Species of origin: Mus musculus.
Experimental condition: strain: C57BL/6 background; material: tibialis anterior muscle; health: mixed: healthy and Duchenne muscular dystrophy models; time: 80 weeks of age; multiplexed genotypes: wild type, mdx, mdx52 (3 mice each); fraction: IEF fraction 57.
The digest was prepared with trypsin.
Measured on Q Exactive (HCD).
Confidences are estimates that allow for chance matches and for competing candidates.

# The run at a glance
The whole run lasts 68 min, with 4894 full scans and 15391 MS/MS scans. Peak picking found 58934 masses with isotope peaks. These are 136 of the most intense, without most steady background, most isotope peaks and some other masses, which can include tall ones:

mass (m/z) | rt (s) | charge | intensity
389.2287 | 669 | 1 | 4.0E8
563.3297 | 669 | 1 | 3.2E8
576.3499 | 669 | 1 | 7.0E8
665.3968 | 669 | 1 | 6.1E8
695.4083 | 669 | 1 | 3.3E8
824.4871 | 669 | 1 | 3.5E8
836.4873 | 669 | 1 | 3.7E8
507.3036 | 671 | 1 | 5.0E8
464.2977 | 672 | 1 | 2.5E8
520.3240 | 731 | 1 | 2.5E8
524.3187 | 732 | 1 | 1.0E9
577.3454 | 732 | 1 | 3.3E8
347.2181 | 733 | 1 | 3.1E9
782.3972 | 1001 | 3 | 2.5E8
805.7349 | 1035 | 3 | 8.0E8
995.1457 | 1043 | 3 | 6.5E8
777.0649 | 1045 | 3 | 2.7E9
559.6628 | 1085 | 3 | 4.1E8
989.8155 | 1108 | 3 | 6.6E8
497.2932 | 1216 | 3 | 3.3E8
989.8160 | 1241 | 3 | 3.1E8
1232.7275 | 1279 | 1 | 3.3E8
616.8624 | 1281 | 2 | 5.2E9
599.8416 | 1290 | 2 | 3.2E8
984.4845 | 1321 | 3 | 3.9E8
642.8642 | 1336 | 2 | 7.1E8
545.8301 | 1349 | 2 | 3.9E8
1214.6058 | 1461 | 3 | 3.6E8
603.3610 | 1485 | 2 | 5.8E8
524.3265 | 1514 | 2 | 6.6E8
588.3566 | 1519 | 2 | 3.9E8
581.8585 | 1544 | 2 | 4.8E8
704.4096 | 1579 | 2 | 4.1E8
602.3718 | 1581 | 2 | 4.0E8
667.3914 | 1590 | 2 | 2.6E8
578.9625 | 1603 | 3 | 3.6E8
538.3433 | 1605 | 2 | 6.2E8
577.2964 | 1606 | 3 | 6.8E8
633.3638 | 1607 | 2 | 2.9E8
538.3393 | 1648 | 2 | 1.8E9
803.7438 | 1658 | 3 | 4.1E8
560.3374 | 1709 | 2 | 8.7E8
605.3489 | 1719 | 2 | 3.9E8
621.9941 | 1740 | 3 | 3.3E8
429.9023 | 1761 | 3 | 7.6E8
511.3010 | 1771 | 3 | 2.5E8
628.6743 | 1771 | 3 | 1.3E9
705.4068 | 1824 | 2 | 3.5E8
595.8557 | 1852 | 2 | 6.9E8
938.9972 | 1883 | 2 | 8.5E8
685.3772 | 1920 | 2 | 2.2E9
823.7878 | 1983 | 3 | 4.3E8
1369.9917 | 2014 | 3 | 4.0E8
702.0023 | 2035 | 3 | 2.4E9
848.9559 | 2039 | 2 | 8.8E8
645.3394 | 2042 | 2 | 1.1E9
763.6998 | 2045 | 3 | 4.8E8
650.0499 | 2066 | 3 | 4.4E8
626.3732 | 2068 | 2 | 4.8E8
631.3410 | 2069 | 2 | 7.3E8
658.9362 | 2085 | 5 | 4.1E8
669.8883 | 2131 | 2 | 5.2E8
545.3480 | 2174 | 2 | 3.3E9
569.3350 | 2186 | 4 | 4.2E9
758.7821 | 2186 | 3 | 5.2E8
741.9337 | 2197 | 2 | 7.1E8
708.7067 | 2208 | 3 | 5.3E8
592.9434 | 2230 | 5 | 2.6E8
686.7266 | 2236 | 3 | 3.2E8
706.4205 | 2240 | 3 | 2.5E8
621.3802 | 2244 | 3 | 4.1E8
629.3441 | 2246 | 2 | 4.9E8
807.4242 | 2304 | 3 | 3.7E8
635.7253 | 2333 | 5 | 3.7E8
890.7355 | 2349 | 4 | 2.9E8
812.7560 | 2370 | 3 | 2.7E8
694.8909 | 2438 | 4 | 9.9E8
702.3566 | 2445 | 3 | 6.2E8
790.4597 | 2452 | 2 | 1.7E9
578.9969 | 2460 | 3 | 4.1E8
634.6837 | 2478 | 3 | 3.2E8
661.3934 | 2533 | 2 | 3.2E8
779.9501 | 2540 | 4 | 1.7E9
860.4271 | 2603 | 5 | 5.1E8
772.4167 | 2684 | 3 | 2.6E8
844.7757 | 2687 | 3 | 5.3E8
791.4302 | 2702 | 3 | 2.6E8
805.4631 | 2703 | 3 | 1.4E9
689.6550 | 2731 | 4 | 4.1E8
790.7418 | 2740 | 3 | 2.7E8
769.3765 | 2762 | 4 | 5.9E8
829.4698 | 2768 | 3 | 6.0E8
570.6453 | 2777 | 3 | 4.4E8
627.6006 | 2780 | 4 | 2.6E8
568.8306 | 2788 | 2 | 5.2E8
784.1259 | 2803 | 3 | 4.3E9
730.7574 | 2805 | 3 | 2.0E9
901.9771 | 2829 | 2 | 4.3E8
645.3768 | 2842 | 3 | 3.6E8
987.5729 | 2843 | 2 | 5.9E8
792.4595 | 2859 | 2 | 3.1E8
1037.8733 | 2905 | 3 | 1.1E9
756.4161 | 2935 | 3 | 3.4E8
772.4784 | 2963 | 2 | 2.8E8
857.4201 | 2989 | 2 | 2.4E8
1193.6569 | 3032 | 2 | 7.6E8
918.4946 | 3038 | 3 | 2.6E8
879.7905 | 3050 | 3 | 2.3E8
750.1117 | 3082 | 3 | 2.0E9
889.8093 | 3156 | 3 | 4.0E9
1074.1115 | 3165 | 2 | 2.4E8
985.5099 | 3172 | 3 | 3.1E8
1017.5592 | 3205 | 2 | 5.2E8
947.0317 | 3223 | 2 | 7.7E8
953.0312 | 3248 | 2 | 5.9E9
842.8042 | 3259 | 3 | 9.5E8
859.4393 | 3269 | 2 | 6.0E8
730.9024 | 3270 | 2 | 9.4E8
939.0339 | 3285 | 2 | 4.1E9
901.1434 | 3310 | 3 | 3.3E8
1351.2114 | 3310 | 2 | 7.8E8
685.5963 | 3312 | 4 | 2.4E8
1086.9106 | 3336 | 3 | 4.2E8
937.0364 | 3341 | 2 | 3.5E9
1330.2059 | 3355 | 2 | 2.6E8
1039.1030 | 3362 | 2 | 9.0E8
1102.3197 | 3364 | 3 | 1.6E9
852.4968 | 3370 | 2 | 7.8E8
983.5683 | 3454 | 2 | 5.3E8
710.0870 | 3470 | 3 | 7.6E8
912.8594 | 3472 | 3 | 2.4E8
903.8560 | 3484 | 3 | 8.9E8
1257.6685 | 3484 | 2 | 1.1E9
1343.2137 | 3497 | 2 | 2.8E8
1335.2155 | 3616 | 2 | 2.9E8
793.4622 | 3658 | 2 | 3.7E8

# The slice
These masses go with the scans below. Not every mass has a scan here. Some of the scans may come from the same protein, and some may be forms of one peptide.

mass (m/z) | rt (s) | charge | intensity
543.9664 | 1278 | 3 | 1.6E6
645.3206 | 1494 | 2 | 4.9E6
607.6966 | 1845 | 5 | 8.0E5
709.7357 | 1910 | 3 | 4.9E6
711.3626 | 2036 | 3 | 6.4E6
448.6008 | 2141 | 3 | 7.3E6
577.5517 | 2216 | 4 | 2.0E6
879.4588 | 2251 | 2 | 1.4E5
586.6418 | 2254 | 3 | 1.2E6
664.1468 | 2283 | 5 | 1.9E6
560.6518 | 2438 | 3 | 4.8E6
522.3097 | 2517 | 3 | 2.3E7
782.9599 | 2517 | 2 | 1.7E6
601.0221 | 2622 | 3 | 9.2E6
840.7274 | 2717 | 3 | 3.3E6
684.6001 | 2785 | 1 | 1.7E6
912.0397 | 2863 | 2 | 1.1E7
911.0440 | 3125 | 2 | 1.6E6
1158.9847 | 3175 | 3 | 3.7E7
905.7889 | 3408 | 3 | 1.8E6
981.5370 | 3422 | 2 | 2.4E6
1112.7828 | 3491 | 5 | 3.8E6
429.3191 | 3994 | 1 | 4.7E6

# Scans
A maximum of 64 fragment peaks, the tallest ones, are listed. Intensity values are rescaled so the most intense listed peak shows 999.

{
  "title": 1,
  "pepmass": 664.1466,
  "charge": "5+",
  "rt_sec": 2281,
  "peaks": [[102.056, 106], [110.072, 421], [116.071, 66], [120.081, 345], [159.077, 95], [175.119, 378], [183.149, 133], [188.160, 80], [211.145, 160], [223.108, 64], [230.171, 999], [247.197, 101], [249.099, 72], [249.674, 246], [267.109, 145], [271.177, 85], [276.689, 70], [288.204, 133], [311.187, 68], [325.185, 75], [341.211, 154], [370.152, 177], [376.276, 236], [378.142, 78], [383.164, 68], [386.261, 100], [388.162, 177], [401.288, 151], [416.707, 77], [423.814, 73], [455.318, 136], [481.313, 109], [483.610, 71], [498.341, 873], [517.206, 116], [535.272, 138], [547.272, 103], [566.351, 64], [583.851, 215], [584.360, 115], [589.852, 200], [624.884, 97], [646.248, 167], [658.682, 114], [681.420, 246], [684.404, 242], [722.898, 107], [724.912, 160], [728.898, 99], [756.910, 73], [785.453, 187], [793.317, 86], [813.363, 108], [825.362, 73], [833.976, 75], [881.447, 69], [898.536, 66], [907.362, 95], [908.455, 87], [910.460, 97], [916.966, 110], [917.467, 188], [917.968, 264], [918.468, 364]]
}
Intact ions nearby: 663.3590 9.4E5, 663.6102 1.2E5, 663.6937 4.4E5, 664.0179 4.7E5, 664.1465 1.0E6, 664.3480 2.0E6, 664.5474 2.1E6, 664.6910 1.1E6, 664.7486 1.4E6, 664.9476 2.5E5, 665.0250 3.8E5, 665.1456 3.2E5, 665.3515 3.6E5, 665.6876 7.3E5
Peptide: SYHEEFNPPK[+229.1629]EPM[+15.9949]K[+229.1629]DDITGEPLIR (fairly high, 90%)
From: Adenylate kinase 2, mitochondrial (Ak2, Q9WTP6)
Assigned peaks: imm(E) at 102.06 | imm(H) at 110.07 | imm(F) at 120.08 | y1 at 175.12 | a2 at 223.11 | whole tag at 230.17 | y4 2+ at 249.67 | y2-NH3 at 271.18 | y2 at 288.20 | b3-H2O at 370.15 | b3 at 388.16 | y3 at 401.29 | y4-NH3 at 481.31 | y4 at 498.34 | b4 at 517.21 | internal-PK[+229.1629]E-H2O at 566.35 | internal-PK[+229.1629]E at 584.36 | b5 at 646.25 | y6 at 684.40 | y7 at 785.45 | b6 at 793.32 | y8 at 898.54 | b7 at 907.36

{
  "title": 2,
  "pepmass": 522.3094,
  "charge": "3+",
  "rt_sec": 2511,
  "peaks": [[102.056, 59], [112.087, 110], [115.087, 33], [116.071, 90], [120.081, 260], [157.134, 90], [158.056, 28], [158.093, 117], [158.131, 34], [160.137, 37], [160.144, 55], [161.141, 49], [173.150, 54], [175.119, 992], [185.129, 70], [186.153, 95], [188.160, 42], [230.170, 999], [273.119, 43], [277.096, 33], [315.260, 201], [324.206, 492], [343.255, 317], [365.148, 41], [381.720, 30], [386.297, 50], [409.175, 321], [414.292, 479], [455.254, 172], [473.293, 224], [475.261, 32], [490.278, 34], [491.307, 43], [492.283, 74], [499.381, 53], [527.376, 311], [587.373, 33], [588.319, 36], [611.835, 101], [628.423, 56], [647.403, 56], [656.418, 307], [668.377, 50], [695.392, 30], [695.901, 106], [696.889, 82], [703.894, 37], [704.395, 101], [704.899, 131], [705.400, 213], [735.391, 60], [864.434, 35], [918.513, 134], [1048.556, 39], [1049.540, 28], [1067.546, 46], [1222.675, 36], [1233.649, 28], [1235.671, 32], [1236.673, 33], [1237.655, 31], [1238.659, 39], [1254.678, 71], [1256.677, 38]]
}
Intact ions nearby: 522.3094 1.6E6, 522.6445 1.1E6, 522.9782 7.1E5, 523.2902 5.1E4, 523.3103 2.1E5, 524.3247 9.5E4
Peptide: [+229.1629]-IALEFDK[+229.1629]DR (high, 99%)
From: Serine beta-lactamase-like protein LACTB, mitochondrial (Lactb, Q9EP89)
Assigned peaks: imm(E) at 102.06 | imm(R-NH3) at 112.09 | imm(F) at 120.08 | internal-AL-CO at 157.13 | y1-NH3 at 158.09 | y1 at 175.12 | internal-AL at 185.13 | whole tag at 230.17 | y2-NH3 at 273.12 | a1 at 315.26 | y3 2+ at 324.21 | b1 at 343.26 | y4 2+ at 381.72 | a2 at 386.30 | b2 at 414.29 | y5 2+ at 455.25 | internal-DK[+229.1629] at 473.29 | a3 at 499.38 | b3 at 527.38 | internal-DK[+229.1629]D at 588.32 | y8 2+ at 611.84 | a4 at 628.42 | y3 at 647.40 | b4 at 656.42 | b8 2+ at 695.90 | internal-FDK[+229.1629]D at 735.39 | b6 at 918.51 | y8 at 1222.68

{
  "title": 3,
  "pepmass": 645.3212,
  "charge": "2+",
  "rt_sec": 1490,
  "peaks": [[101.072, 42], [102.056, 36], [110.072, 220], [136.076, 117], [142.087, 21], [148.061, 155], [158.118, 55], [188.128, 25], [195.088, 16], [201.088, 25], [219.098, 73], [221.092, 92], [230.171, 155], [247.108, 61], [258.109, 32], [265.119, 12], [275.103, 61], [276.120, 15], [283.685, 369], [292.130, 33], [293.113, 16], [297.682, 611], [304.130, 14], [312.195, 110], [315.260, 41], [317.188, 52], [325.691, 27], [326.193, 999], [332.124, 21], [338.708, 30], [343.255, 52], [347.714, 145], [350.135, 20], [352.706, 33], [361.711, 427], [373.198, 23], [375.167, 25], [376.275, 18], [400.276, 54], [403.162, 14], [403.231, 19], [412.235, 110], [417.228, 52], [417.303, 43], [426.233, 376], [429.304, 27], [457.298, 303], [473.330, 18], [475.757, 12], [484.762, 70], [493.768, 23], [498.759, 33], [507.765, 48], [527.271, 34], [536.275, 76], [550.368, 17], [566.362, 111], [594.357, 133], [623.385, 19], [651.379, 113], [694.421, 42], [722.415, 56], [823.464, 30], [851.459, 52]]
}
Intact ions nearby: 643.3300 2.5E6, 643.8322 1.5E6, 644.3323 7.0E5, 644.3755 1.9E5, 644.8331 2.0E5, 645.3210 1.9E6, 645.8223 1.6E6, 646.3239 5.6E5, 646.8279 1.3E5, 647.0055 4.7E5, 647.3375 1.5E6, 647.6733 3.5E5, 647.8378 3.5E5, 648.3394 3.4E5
Peptide: [+229.1629]-IGGHGAEYGAE (high, 99%)
From: Hemoglobin subunit alpha (Hba, P01942) (or a close relative)
Assigned peaks: imm(E) at 102.06 | imm(H) at 110.07 | imm(Y) at 136.08 | y1 at 148.06 | internal-GH at 195.09 | y2-H2O at 201.09 | y2 at 219.10 | internal-YG at 221.09 | whole tag at 230.17 | y3-H2O at 258.11 | internal-EY-CO at 265.12 | internal-EY-H2O at 275.10 | y3 at 276.12 | internal-YGA at 292.13 | internal-EY at 293.11 | a1 at 315.26 | b5-H2O 2+ at 317.19 | b5 2+ at 326.19 | internal-EYG-H2O at 332.12 | b1 at 343.26 | internal-EYG at 350.14 | b6-H2O 2+ at 352.71 | b6 2+ at 361.71 | b2 at 400.28 | b7-H2O 2+ at 417.23 | b7 2+ at 426.23 | a3 at 429.30 | b3 at 457.30 | b8-H2O 2+ at 498.76 | b8 2+ at 507.77 | b9-H2O 2+ at 527.27 | b9 2+ at 536.28 | a4 at 566.36 | b4 at 594.36 | a5 at 623.39 | b5 at 651.38 | a6 at 694.42 | b6 at 722.42 | a7 at 823.46 | b7 at 851.46

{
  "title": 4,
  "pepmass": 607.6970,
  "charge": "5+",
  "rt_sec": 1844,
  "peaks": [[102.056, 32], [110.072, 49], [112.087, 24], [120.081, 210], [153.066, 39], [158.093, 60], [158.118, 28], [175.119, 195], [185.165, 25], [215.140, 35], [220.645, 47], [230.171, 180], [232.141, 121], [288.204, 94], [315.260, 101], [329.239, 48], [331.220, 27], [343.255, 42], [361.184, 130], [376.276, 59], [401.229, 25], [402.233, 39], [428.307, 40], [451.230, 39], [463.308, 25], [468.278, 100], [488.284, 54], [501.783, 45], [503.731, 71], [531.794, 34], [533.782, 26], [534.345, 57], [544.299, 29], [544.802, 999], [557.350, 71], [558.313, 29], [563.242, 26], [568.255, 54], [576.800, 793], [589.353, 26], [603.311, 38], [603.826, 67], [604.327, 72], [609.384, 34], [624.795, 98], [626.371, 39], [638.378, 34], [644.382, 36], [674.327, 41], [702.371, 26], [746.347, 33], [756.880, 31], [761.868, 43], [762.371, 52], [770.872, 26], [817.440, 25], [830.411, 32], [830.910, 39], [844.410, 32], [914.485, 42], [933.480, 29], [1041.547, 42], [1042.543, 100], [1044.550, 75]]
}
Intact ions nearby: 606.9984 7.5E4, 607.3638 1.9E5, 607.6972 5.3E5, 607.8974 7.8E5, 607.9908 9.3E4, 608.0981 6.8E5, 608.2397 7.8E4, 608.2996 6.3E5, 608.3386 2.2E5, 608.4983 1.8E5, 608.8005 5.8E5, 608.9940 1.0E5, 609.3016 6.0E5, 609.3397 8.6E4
Peptide: [+229.1629]-THIEQRPDC[+57.0215]SSFVIESAERSDEGR (high, 99%)
From: Myosin-binding protein C, fast-type (Mybpc2, Q5XKE0)
Assigned peaks: imm(E) at 102.06 | imm(H) at 110.07 | imm(R-NH3) at 112.09 | imm(F) at 120.08 | y1-NH3 at 158.09 | y1 at 175.12 | whole tag at 230.17 | y2 at 232.14 | b1 at 331.22 | y3 at 361.18 | b2 at 468.28 | y9 2+ at 503.73 | y5 at 563.24 | y10 2+ at 568.26 | b8 2+ at 603.83 | b8 2+ M+1 at 604.33 | y11 2+ at 624.80 | y12 2+ at 674.33 | b11-H2O 2+ at 761.87 | b11-H2O 2+ M+1 at 762.37 | b11 2+ at 770.87 | b12 2+ at 844.41

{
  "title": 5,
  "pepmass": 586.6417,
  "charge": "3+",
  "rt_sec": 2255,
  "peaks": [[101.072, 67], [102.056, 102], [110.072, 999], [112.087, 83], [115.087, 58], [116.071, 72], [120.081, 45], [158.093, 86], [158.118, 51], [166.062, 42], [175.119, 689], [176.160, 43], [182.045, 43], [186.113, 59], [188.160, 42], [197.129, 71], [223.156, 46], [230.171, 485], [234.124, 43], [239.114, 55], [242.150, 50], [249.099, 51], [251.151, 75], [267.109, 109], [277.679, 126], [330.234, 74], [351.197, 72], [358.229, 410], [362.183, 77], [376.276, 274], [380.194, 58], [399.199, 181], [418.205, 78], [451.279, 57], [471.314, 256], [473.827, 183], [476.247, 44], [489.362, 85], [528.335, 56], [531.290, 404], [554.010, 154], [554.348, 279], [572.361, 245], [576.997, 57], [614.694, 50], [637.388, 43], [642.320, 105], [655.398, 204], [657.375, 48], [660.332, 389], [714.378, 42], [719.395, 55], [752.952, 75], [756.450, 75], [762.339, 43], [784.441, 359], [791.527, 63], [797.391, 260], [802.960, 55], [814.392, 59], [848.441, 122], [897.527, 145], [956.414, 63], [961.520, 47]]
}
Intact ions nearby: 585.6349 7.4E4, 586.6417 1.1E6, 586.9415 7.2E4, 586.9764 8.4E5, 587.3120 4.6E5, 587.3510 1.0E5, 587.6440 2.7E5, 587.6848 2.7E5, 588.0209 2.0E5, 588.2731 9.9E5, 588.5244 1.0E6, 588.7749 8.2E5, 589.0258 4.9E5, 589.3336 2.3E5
Peptide: [+229.1629]-QLTM[+15.9949]ELHELQDR (high, 99%)
From: Trafficking protein, kinesin binding 2 (Trak2, Q6P9N8)
Assigned peaks: imm(Q) at 101.07 | imm(E) at 102.06 | imm(H) at 110.07 | imm(R-NH3) at 112.09 | y1-NH3 at 158.09 | y1 at 175.12 | internal-LH-CO at 223.16 | whole tag at 230.17 | internal-HE-CO at 239.11 | internal-LQ at 242.15 | internal-HE-H2O at 249.10 | internal-LH at 251.15 | internal-HE at 267.11 | a1 at 330.23 | b1 at 358.23 | internal-ELH-H2O at 362.18 | internal-ELH at 380.19 | y6 2+ at 399.20 | y3 at 418.21 | b2 at 471.31 | y4 at 531.29 | b3-H2O at 554.35 | b3 at 572.36 | y5-H2O at 642.32 | b4-CH4SO at 655.40 | y5 at 660.33 | b4 at 719.40 | b5-CH4SO at 784.44 | y6 at 797.39 | b5 at 848.44 | b6-CH4SO at 897.53 | b6 at 961.52

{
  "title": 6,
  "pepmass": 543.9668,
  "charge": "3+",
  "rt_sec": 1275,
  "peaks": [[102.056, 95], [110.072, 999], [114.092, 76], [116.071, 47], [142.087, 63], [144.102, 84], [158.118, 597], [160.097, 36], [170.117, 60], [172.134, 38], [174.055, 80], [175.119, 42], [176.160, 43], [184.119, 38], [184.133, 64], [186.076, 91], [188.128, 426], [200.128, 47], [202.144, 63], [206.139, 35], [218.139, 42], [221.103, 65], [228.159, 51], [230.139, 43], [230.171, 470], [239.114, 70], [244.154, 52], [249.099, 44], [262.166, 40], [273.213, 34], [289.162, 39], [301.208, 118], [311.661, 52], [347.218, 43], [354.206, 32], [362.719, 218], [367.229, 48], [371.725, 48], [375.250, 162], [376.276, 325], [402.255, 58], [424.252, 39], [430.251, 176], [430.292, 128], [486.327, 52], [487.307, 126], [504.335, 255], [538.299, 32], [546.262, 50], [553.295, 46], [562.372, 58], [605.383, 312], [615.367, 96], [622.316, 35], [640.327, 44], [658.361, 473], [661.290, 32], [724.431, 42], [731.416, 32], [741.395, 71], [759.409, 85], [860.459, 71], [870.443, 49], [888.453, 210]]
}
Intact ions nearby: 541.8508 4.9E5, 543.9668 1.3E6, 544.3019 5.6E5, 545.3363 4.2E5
Peptide: [+229.1629]-AELDTEHTQK[+229.1629] (high, 99%)
From: Dysbindin (Dtnbp1, Q91WZ8)
Assigned peaks: imm(E) at 102.06 | imm(H) at 110.07 | internal-HT-H2O at 221.10 | whole tag at 230.17 | internal-HT at 239.11 | a1 at 273.21 | b1 at 301.21 | y4-H2O 2+ at 362.72 | y4 2+ at 371.73 | y1 at 376.28 | a2 at 402.26 | b2 at 430.25 | y2-H2O at 486.33 | y2-NH3 at 487.31 | y2 at 504.34 | y3 at 605.38 | b4 at 658.36 | y4-H2O at 724.43 | a5 at 731.42 | b5-H2O at 741.40 | b5 at 759.41 | a6 at 860.46 | b6-H2O at 870.44 | b6 at 888.45

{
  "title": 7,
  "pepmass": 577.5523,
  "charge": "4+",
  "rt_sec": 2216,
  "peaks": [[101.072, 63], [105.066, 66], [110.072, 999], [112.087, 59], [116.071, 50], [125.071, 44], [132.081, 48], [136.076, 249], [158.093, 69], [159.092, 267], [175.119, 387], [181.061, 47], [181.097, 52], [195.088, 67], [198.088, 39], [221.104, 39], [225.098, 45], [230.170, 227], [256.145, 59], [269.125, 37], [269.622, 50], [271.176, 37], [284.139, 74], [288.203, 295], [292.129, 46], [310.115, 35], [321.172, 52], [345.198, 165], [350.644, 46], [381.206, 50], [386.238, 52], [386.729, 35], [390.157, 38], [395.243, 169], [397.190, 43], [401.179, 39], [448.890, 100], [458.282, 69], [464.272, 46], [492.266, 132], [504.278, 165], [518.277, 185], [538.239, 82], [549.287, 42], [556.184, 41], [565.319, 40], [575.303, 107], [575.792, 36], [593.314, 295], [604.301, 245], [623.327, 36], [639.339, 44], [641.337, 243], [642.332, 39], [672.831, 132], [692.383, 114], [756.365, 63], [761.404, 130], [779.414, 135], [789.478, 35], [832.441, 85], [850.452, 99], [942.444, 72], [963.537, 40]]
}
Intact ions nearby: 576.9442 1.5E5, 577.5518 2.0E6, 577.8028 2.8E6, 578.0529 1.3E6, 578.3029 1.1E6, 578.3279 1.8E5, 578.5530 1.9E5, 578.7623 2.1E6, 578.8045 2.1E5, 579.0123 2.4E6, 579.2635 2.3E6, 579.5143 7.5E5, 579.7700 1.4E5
Peptide: [+229.1629]-DFTVSALHGDMDQK[+229.1629]ER (high, 99%)
From: Eukaryotic initiation factor 4A-II (Eif4a2, P10630)
Assigned peaks: imm(Q) at 101.07 | imm(H) at 110.07 | imm(R-NH3) at 112.09 | y1-NH3 at 158.09 | y1 at 175.12 | internal-HG at 195.09 | whole tag at 230.17 | internal-HGD at 310.12 | b1 at 345.20 | y4-H2O 2+ at 386.24 | y4-NH3 2+ at 386.73 | y4 2+ at 395.24 | y9 3+ at 448.89 | a2 at 464.27 | b2 at 492.27 | y6 2+ at 518.28 | a3 at 565.32 | b3-H2O at 575.30 | y7 2+ at 575.79 | b3 at 593.31 | y8 2+ at 604.30 | y9 2+ at 672.83 | b4 at 692.38 | b5-H2O at 761.40 | b5 at 779.41 | y4 at 789.48 | b6-H2O at 832.44 | b6 at 850.45 | b7 at 963.54

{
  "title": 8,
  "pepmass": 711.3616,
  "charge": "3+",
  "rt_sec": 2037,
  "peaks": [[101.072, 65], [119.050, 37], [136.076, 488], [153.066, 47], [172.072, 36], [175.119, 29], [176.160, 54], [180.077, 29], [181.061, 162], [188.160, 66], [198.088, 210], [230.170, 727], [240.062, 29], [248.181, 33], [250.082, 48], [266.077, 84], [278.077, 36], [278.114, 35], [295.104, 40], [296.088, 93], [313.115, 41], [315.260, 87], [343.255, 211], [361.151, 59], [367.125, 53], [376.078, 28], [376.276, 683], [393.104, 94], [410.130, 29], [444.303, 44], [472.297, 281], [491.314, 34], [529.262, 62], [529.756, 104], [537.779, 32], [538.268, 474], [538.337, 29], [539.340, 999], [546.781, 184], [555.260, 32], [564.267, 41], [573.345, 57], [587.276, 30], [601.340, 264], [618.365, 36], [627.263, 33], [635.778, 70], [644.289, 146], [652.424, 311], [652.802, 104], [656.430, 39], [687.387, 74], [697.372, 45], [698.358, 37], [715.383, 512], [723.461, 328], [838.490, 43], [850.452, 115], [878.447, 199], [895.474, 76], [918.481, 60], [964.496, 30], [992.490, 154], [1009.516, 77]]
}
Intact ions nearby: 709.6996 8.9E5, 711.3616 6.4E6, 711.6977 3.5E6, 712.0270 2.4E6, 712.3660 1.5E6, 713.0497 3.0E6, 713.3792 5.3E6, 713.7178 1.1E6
Peptide: no confident match

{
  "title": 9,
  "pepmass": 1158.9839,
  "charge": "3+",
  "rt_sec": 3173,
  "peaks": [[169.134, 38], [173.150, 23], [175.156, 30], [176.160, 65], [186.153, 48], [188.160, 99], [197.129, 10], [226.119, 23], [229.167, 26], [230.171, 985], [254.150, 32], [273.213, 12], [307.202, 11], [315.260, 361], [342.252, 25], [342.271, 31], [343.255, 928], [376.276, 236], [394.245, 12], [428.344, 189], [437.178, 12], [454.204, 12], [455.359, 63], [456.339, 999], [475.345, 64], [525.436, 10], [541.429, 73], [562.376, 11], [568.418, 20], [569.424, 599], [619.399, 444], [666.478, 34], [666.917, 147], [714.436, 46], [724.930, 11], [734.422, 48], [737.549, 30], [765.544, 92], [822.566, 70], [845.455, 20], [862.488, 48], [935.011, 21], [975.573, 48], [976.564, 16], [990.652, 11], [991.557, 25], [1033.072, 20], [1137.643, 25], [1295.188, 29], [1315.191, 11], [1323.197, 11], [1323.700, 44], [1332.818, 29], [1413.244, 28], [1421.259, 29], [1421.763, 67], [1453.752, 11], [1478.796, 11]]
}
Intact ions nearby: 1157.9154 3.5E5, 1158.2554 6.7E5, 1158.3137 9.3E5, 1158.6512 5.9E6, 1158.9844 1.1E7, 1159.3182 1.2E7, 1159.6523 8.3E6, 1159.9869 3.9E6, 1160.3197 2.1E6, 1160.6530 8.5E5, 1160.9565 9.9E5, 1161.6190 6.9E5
Peptide: [+229.1629]-LILPVGPAGGNQM[+15.9949]LEQYDK[+229.1629]LQDGSVK[+229.1629] at M+1 (fairly high, 85%) or [+229.1629]-LILPVGPAGGNQM[+15.9949]LEQ[+0.9840]YDK[+229.1629]LQDGSVK[+229.1629] (very low, 5%) or [+229.1629]-LILPVGPAGGN[+0.9840]QM[+15.9949]LEQYDK[+229.1629]LQDGSVK[+229.1629] (very low, 5%)
A deamidated peptide is hard to tell from a heavier isotope of the unmodified one.
From: Protein-L-isoaspartate(D-aspartate) O-methyltransferase (Pcmt1, P23506)
Assigned peaks under the best match: internal-PV-CO at 169.13 | internal-PV at 197.13 | internal-GPA at 226.12 | whole tag at 230.17 | internal-PVG at 254.15 | a1 at 315.26 | b1 at 343.26 | y1 at 376.28 | a2 at 428.34 | b2 at 456.34 | y2 at 475.35 | a3 at 541.43 | y3 at 562.38 | b3 at 569.42 | y4 at 619.40 | b4 at 666.48 | y8 2+ at 666.92 | internal-DK[+229.1629]LQ at 714.44 | y5 at 734.42 | a5 at 737.55 | b5 at 765.54 | b6 at 822.57 | y6-NH3 at 845.46 | y6 at 862.49 | y7 at 975.57 | b8 at 990.65 | y8 at 1332.82

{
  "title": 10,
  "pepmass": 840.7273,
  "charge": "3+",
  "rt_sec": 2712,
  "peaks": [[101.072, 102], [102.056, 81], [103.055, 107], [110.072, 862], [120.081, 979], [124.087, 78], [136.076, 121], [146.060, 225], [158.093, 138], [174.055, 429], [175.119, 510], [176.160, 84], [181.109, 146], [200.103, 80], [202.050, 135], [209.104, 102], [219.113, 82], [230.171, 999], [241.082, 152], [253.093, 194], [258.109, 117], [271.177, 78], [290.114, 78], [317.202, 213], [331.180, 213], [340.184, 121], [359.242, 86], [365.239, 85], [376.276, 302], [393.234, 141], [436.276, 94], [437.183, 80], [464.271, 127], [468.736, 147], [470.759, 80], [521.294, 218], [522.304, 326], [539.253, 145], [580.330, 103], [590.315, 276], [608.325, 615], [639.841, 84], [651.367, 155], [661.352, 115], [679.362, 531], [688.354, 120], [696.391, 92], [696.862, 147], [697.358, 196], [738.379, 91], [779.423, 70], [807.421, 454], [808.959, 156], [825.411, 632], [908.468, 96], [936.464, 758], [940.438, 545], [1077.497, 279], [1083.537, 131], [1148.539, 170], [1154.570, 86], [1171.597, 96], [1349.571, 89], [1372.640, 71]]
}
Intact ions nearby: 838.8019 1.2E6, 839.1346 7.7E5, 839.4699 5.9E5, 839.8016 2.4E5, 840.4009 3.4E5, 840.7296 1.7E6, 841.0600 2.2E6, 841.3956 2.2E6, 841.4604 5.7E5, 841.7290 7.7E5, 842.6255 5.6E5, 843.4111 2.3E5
Peptide: [+229.1629]-SFGSAQEFAW[+31.9898]AHDSSEYAIR (fairly high, 90%)
From: Coatomer subunit beta' (Copb2, O55029)
Assigned peaks: imm(Q) at 101.07 | imm(E) at 102.06 | imm(H) at 110.07 | imm(F) at 120.08 | imm(Y) at 136.08 | y1-NH3 at 158.09 | y1 at 175.12 | internal-AH-CO at 181.11 | internal-AQ at 200.10 | internal-AH at 209.10 | internal-FA at 219.11 | whole tag at 230.17 | internal-HD at 253.09 | internal-QE at 258.11 | y2-NH3 at 271.18 | internal-AW[+31.9898] at 290.11 | b1 at 317.20 | y3 at 359.24 | a2 at 436.28 | internal-FAW[+31.9898] at 437.18 | b2 at 464.27 | b3 at 521.29 | y4 at 522.30 | y9 2+ at 539.25 | a4 at 580.33 | b4-H2O at 590.32 | b4 at 608.33 | a5 at 651.37 | b5-H2O at 661.35 | b5 at 679.36 | y6 at 738.38 | a6 at 779.42 | b6 at 807.42 | y7 at 825.41 | a7 at 908.47 | b7 at 936.46 | y8 at 940.44 | y9 at 1077.50 | b8 at 1083.54 | y10 at 1148.54 | b9 at 1154.57 | y11-NH3 at 1349.57 | b10 at 1372.64

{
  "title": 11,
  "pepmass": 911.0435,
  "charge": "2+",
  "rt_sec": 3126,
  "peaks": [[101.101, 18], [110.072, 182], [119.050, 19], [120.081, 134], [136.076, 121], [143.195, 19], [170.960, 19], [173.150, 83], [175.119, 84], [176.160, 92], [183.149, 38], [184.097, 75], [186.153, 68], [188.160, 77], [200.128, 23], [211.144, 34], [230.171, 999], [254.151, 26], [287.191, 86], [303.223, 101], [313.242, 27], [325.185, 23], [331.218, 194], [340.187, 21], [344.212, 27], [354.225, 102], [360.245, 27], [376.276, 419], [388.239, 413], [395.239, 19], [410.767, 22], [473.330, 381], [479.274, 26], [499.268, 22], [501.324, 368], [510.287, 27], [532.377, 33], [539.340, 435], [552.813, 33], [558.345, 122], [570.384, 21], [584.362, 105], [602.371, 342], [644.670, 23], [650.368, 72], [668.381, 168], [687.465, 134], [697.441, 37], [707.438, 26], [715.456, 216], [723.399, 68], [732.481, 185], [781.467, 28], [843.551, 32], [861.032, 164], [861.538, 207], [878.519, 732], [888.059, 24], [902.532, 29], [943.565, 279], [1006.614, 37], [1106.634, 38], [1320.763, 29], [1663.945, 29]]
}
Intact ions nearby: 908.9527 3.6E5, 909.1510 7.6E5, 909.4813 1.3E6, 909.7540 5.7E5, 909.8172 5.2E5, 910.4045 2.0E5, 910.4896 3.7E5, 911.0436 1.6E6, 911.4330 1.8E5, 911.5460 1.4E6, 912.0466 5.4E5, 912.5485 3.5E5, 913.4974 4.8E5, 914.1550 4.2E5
Peptide: [+229.1629]-TGITLK[+100.0160]PLEYK[+229.1629] (fairly high, 90%)
From: Myosin-binding protein C, fast-type (Mybpc2, Q5XKE0)
Assigned peaks: imm(Y) at 136.08 | internal-PL-CO at 183.15 | internal-PL at 211.14 | whole tag at 230.17 | a1 at 303.22 | b1 at 331.22 | internal-PLE at 340.19 | a2 at 360.25 | y1 at 376.28 | b2 at 388.24 | a3 at 473.33 | b3 at 501.32 | y2 at 539.34 | b4-H2O at 584.36 | b4 at 602.37 | y3-H2O at 650.37 | y3 at 668.38 | a5 at 687.47 | b5-H2O at 697.44 | b5 at 715.46 | y4 at 781.47 | y5 at 878.52 | precursor-NH3 2+ at 902.53 | b6 at 943.57 | y6 at 1106.63 | y8 at 1320.76

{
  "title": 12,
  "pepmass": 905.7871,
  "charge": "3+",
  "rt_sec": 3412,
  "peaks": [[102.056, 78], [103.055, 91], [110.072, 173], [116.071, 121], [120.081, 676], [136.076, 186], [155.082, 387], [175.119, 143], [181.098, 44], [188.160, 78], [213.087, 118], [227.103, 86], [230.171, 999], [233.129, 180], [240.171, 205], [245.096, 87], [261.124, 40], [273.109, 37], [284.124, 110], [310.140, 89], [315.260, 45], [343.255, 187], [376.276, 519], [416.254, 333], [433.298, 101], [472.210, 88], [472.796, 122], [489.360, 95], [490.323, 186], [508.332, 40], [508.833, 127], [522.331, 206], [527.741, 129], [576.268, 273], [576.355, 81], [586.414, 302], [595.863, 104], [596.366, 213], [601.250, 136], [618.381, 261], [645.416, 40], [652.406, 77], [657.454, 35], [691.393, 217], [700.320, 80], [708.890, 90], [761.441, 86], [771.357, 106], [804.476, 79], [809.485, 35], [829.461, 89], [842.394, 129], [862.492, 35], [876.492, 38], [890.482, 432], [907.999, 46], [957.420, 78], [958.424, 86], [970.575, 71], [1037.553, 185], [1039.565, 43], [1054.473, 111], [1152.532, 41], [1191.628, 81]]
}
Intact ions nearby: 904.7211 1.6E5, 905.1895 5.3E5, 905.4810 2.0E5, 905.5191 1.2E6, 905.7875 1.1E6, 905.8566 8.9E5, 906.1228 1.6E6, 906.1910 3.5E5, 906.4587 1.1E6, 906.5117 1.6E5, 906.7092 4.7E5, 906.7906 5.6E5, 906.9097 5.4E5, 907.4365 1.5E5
Peptide: [+229.1629]-LFQE[+14.0157]EFPGIPYPPDAAVEC[+57.0215]HR (fairly high, 85%)
From: Hemopexin (Hpx, Q91X72)
Assigned peaks: imm(E) at 102.06 | imm(H) at 110.07 | imm(F) at 120.08 | imm(Y) at 136.08 | y1 at 175.12 | whole tag at 230.17 | internal-PDA at 284.12 | internal-PPD at 310.14 | a1 at 315.26 | b1 at 343.26 | y3 at 472.21 | b2 at 490.32 | y9 2+ at 527.74 | y10 2+ at 576.27 | y4 at 601.25 | b3 at 618.38 | y5 at 700.32 | b4 at 761.44 | y6 at 771.36 | y7 at 842.39 | a5 at 862.49 | b5 at 890.48 | y8 at 957.42 | y8 M+1 at 958.42 | b6 at 1037.55 | y9 at 1054.47 | b8 at 1191.63

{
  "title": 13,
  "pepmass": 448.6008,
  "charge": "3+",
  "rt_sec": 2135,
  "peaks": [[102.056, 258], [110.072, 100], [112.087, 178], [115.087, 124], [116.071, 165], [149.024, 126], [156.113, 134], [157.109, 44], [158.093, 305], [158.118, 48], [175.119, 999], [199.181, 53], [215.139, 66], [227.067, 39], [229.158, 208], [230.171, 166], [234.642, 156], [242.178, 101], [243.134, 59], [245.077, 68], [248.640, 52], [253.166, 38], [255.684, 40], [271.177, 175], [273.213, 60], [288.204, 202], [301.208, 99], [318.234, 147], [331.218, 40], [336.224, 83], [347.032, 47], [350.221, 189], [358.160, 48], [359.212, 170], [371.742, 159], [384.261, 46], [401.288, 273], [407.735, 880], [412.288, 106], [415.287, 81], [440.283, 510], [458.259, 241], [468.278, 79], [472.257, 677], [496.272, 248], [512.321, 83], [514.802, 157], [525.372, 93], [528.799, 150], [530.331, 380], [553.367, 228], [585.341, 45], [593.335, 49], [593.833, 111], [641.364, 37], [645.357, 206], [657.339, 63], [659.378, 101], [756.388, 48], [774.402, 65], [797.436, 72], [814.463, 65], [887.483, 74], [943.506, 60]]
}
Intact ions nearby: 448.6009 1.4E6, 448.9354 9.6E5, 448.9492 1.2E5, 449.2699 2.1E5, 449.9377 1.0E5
Peptide: [+229.1629]-ARLEDELLR (high, 99%)
From: Synemin (Synm, Q70IV5)
Assigned peaks: imm(E) at 102.06 | imm(R-NH3) at 112.09 | y1-H2O at 157.11 | y1-NH3 at 158.09 | y1 at 175.12 | internal-LE-CO at 215.14 | internal-ED-H2O at 227.07 | b2 2+ at 229.16 | whole tag at 230.17 | internal-LE at 243.13 | internal-ED at 245.08 | y2-NH3 at 271.18 | a1 at 273.21 | y2 at 288.20 | b1 at 301.21 | b4 2+ at 350.22 | internal-LED at 358.16 | y3-NH3 at 384.26 | y3 at 401.29 | b5 2+ at 407.74 | b2-NH3 at 440.28 | b6 2+ at 472.26 | y4-H2O at 512.32 | b7 2+ at 528.80 | y4 at 530.33 | b3-NH3 at 553.37 | b8 2+ at 585.34 | y5 at 645.36 | y6-H2O at 756.39 | y6 at 774.40 | b5-NH3 at 797.44 | b5 at 814.46 | y7 at 887.48 | b6 at 943.51

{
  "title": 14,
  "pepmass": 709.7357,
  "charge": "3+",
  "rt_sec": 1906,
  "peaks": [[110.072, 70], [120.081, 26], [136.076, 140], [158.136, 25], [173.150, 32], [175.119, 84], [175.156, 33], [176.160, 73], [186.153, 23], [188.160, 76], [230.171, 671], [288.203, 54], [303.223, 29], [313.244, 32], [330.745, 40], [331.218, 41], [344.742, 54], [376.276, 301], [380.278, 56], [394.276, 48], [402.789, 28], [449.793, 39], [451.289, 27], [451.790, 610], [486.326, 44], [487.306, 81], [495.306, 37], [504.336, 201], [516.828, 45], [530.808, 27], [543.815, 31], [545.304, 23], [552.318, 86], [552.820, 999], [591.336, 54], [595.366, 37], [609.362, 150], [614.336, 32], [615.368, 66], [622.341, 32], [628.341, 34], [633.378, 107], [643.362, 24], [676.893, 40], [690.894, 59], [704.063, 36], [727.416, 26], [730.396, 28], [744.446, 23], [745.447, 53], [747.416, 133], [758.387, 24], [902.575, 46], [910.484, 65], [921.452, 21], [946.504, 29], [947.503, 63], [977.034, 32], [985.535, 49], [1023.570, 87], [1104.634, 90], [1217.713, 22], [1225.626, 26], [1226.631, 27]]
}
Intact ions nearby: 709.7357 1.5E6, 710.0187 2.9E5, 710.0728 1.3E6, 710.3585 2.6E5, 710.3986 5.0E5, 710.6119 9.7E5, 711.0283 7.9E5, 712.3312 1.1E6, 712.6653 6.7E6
Peptide: [+229.1629]-TK[+229.1629]VDSDLYNEQK[+229.1629] (high, 99%)
From: Interferon gamma inducible protein 47 (Ifi47, Q99M59)
Assigned peaks: imm(Y) at 136.08 | whole tag at 230.17 | a1 at 303.22 | b1 at 331.22 | b2 2+ at 344.74 | y1 at 376.28 | b3 2+ at 394.28 | b4 2+ at 451.79 | y2-H2O at 486.33 | y2-NH3 at 487.31 | b5 2+ at 495.31 | y2 at 504.34 | b6-H2O 2+ at 543.82 | b6 2+ at 552.82 | b7 2+ at 609.36 | y3-H2O at 615.37 | y3 at 633.38 | b8 2+ at 690.89 | precursor-NH3 3+ at 704.06 | y4-NH3 at 730.40 | y4 at 747.42 | b4 at 902.58 | y5 at 910.48 | y6 at 1023.57 | b6 at 1104.63 | b7 at 1217.71 | y8 at 1225.63 | y8 M+1 at 1226.63

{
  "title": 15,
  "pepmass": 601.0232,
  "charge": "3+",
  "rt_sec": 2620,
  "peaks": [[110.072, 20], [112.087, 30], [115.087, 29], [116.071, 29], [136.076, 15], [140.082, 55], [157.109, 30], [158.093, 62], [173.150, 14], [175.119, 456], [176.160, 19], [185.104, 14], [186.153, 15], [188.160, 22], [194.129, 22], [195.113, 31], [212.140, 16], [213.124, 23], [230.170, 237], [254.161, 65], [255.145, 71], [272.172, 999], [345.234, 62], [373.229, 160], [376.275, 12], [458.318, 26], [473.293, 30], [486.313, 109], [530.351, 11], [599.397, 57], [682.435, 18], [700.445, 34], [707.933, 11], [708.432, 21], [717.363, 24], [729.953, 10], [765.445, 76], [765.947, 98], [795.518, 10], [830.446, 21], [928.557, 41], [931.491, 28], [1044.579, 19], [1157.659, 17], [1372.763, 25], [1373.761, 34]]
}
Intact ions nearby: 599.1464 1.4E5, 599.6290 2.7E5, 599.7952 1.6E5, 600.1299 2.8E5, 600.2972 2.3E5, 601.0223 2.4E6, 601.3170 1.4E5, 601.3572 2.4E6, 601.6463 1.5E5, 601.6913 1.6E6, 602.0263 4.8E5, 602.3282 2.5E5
Peptide: [+229.1629]-E[+14.0157]LLTLDEK[+229.1629]DPR (fairly high, 90%)
From: Small ribosomal subunit protein uS4 (Rps9, Q6ZWN5)
Assigned peaks: imm(R-NH3) at 112.09 | y1-H2O at 157.11 | y1-NH3 at 158.09 | y1 at 175.12 | whole tag at 230.17 | y2-H2O at 254.16 | y2-NH3 at 255.15 | y2 at 272.17 | a1 at 345.23 | b1 at 373.23 | a2 at 458.32 | internal-K[+229.1629]D at 473.29 | b2 at 486.31 | b3 at 599.40 | b4-H2O at 682.44 | b4 at 700.45 | b8 2+ at 707.93 | internal-DEK[+229.1629]D at 717.36 | b9 2+ at 765.45 | b9 2+ M+1 at 765.95 | b5-H2O at 795.52 | b6 at 928.56

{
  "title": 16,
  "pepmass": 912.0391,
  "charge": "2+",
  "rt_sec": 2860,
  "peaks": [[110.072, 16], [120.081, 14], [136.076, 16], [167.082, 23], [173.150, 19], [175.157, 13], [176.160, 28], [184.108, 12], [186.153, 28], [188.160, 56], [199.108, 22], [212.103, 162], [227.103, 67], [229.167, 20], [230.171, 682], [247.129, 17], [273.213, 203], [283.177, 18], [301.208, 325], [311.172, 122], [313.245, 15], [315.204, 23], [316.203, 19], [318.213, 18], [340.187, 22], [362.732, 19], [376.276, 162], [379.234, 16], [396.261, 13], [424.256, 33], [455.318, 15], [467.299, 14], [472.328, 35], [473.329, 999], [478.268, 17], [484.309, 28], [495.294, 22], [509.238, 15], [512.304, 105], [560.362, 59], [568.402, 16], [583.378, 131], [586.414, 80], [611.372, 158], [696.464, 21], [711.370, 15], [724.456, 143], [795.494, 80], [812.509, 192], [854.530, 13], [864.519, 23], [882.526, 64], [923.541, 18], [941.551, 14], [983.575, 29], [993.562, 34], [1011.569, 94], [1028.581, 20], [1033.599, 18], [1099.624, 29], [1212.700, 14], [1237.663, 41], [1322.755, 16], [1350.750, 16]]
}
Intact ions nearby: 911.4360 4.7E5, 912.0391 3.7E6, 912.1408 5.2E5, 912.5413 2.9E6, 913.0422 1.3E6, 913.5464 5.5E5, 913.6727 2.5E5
Peptide: [+229.1629]-APNVLASEPEIPK[+229.1629] (high, 99%)
From: Adenylate kinase 2, mitochondrial (Ak2, Q9WTP6)
Assigned peaks: internal-PN-CO at 184.11 | internal-EP-CO at 199.11 | internal-PN at 212.10 | internal-EP at 227.10 | whole tag at 230.17 | a1 at 273.21 | b1 at 301.21 | internal-PNV at 311.17 | internal-PEI at 340.19 | y1 at 376.28 | internal-PNVL at 424.26 | y2-H2O at 455.32 | y2 at 473.33 | a3 at 484.31 | internal-PNVLA at 495.29 | b3 at 512.30 | y3-H2O at 568.40 | a4 at 583.38 | y3 at 586.41 | b4 at 611.37 | a5 at 696.46 | b5 at 724.46 | b6 at 795.49 | y5 at 812.51 | a7 at 854.53 | b7-H2O at 864.52 | b7 at 882.53 | y6-H2O at 923.54 | y6 at 941.55 | a8 at 983.58 | b8-H2O at 993.56 | b8 at 1011.57 | y7 at 1028.58 | y8 at 1099.62 | y9 at 1212.70 | b10 at 1237.66 | a11 at 1322.76 | b11 at 1350.75

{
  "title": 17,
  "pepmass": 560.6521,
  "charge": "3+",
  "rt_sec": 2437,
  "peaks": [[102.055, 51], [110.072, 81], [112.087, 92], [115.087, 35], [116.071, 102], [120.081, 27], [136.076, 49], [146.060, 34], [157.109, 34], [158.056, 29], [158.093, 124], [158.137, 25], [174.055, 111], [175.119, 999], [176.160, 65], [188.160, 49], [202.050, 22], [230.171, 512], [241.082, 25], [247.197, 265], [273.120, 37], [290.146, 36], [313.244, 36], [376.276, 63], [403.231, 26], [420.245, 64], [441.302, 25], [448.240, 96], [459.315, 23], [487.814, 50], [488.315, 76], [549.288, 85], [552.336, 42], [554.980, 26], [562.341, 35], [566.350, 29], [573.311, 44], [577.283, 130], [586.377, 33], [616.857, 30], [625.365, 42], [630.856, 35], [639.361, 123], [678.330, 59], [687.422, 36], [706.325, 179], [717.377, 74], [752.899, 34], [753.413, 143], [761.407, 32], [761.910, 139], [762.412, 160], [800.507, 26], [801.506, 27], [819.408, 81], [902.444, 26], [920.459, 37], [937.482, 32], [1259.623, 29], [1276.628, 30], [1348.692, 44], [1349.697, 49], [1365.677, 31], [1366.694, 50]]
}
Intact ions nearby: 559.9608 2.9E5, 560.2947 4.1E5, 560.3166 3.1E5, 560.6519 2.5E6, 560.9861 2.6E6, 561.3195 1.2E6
Peptide: [+229.1629]-W[+31.9898]EELTK[+229.1629]LDR (fairly high, 90%)
From: Synemin (Synm, Q70IV5)
Assigned peaks: imm(E) at 102.06 | imm(R-NH3) at 112.09 | y1-H2O at 157.11 | y1-NH3 at 158.09 | y1 at 175.12 | whole tag at 230.17 | y2-NH3 at 273.12 | y2 at 290.15 | y3 at 403.23 | a1 at 420.25 | internal-TK[+229.1629]-H2O at 441.30 | b1 at 448.24 | internal-TK[+229.1629] at 459.32 | y6 2+ at 487.81 | a2 at 549.29 | y7 2+ at 552.34 | precursor-NH3 3+ at 554.98 | b2 at 577.28 | internal-K[+229.1629]LD at 586.38 | y8 2+ at 616.86 | b6 2+ at 639.36 | a3 at 678.33 | internal-TK[+229.1629]LD at 687.42 | b3 at 706.33 | b8 2+ at 753.41 | b4 at 819.41 | b5-H2O at 902.44 | b5 at 920.46

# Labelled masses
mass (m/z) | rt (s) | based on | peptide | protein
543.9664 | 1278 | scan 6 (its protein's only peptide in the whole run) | [+229.1629]-AELDTEHTQK[+229.1629] | Dtnbp1 (rests on one peptide)
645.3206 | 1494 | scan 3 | [+229.1629]-IGGHGAEYGAE | Hba (or a close relative)
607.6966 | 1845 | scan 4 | [+229.1629]-THIEQRPDC[+57.0215]SSFVIESAERSDEGR | Mybpc2
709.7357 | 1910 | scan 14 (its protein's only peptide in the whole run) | [+229.1629]-TK[+229.1629]VDSDLYNEQK[+229.1629] | Ifi47 (rests on one peptide)
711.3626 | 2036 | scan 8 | unknown | -
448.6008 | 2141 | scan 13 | [+229.1629]-ARLEDELLR | Synm
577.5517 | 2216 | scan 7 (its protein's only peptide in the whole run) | [+229.1629]-DFTVSALHGDMDQK[+229.1629]ER | Eif4a2 (rests on one peptide)
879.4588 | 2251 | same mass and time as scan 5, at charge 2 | [+229.1629]-QLTM[+15.9949]ELHELQDR | Trak2
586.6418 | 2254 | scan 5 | [+229.1629]-QLTM[+15.9949]ELHELQDR | Trak2
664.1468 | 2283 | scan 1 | SYHEEFNPPK[+229.1629]EPM[+15.9949]K[+229.1629]DDITGEPLIR | Ak2
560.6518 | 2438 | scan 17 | [+229.1629]-W[+31.9898]EELTK[+229.1629]LDR | Synm
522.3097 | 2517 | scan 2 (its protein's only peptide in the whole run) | [+229.1629]-IALEFDK[+229.1629]DR | Lactb (rests on one peptide)
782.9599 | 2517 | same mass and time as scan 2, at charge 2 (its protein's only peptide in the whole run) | [+229.1629]-IALEFDK[+229.1629]DR | Lactb (rests on one peptide)
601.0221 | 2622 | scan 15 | [+229.1629]-E[+14.0157]LLTLDEK[+229.1629]DPR | Rps9
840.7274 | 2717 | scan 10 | [+229.1629]-SFGSAQEFAW[+31.9898]AHDSSEYAIR | Copb2
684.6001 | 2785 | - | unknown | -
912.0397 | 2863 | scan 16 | [+229.1629]-APNVLASEPEIPK[+229.1629] | Ak2
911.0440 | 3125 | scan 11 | [+229.1629]-TGITLK[+100.0160]PLEYK[+229.1629] | Mybpc2
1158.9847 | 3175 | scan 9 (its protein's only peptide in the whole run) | [+229.1629]-LILPVGPAGGNQM[+15.9949]LEQYDK[+229.1629]LQDGSVK[+229.1629] at M+1 | Pcmt1 (rests on one peptide)
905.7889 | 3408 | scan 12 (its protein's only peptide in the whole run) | [+229.1629]-LFQE[+14.0157]EFPGIPYPPDAAVEC[+57.0215]HR | Hpx (rests on one peptide)
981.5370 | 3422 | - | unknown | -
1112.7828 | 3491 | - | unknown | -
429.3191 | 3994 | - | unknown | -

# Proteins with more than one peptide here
- Scans 1 and 16: 2 peptides of Adenylate kinase 2, mitochondrial (Ak2, Q9WTP6). These scans cover residues 2-14 and 151-174 of its 239 residues.
- Scans 4 and 11: 2 peptides of Myosin-binding protein C, fast-type (Mybpc2, Q5XKE0). These scans cover residues 587-610 and 1025-1035 of its 1136 residues.
- Scans 13 and 17: 2 peptides of Synemin (Synm, Q70IV5). These scans cover residues 249-257 and 540-548 of its 1561 residues.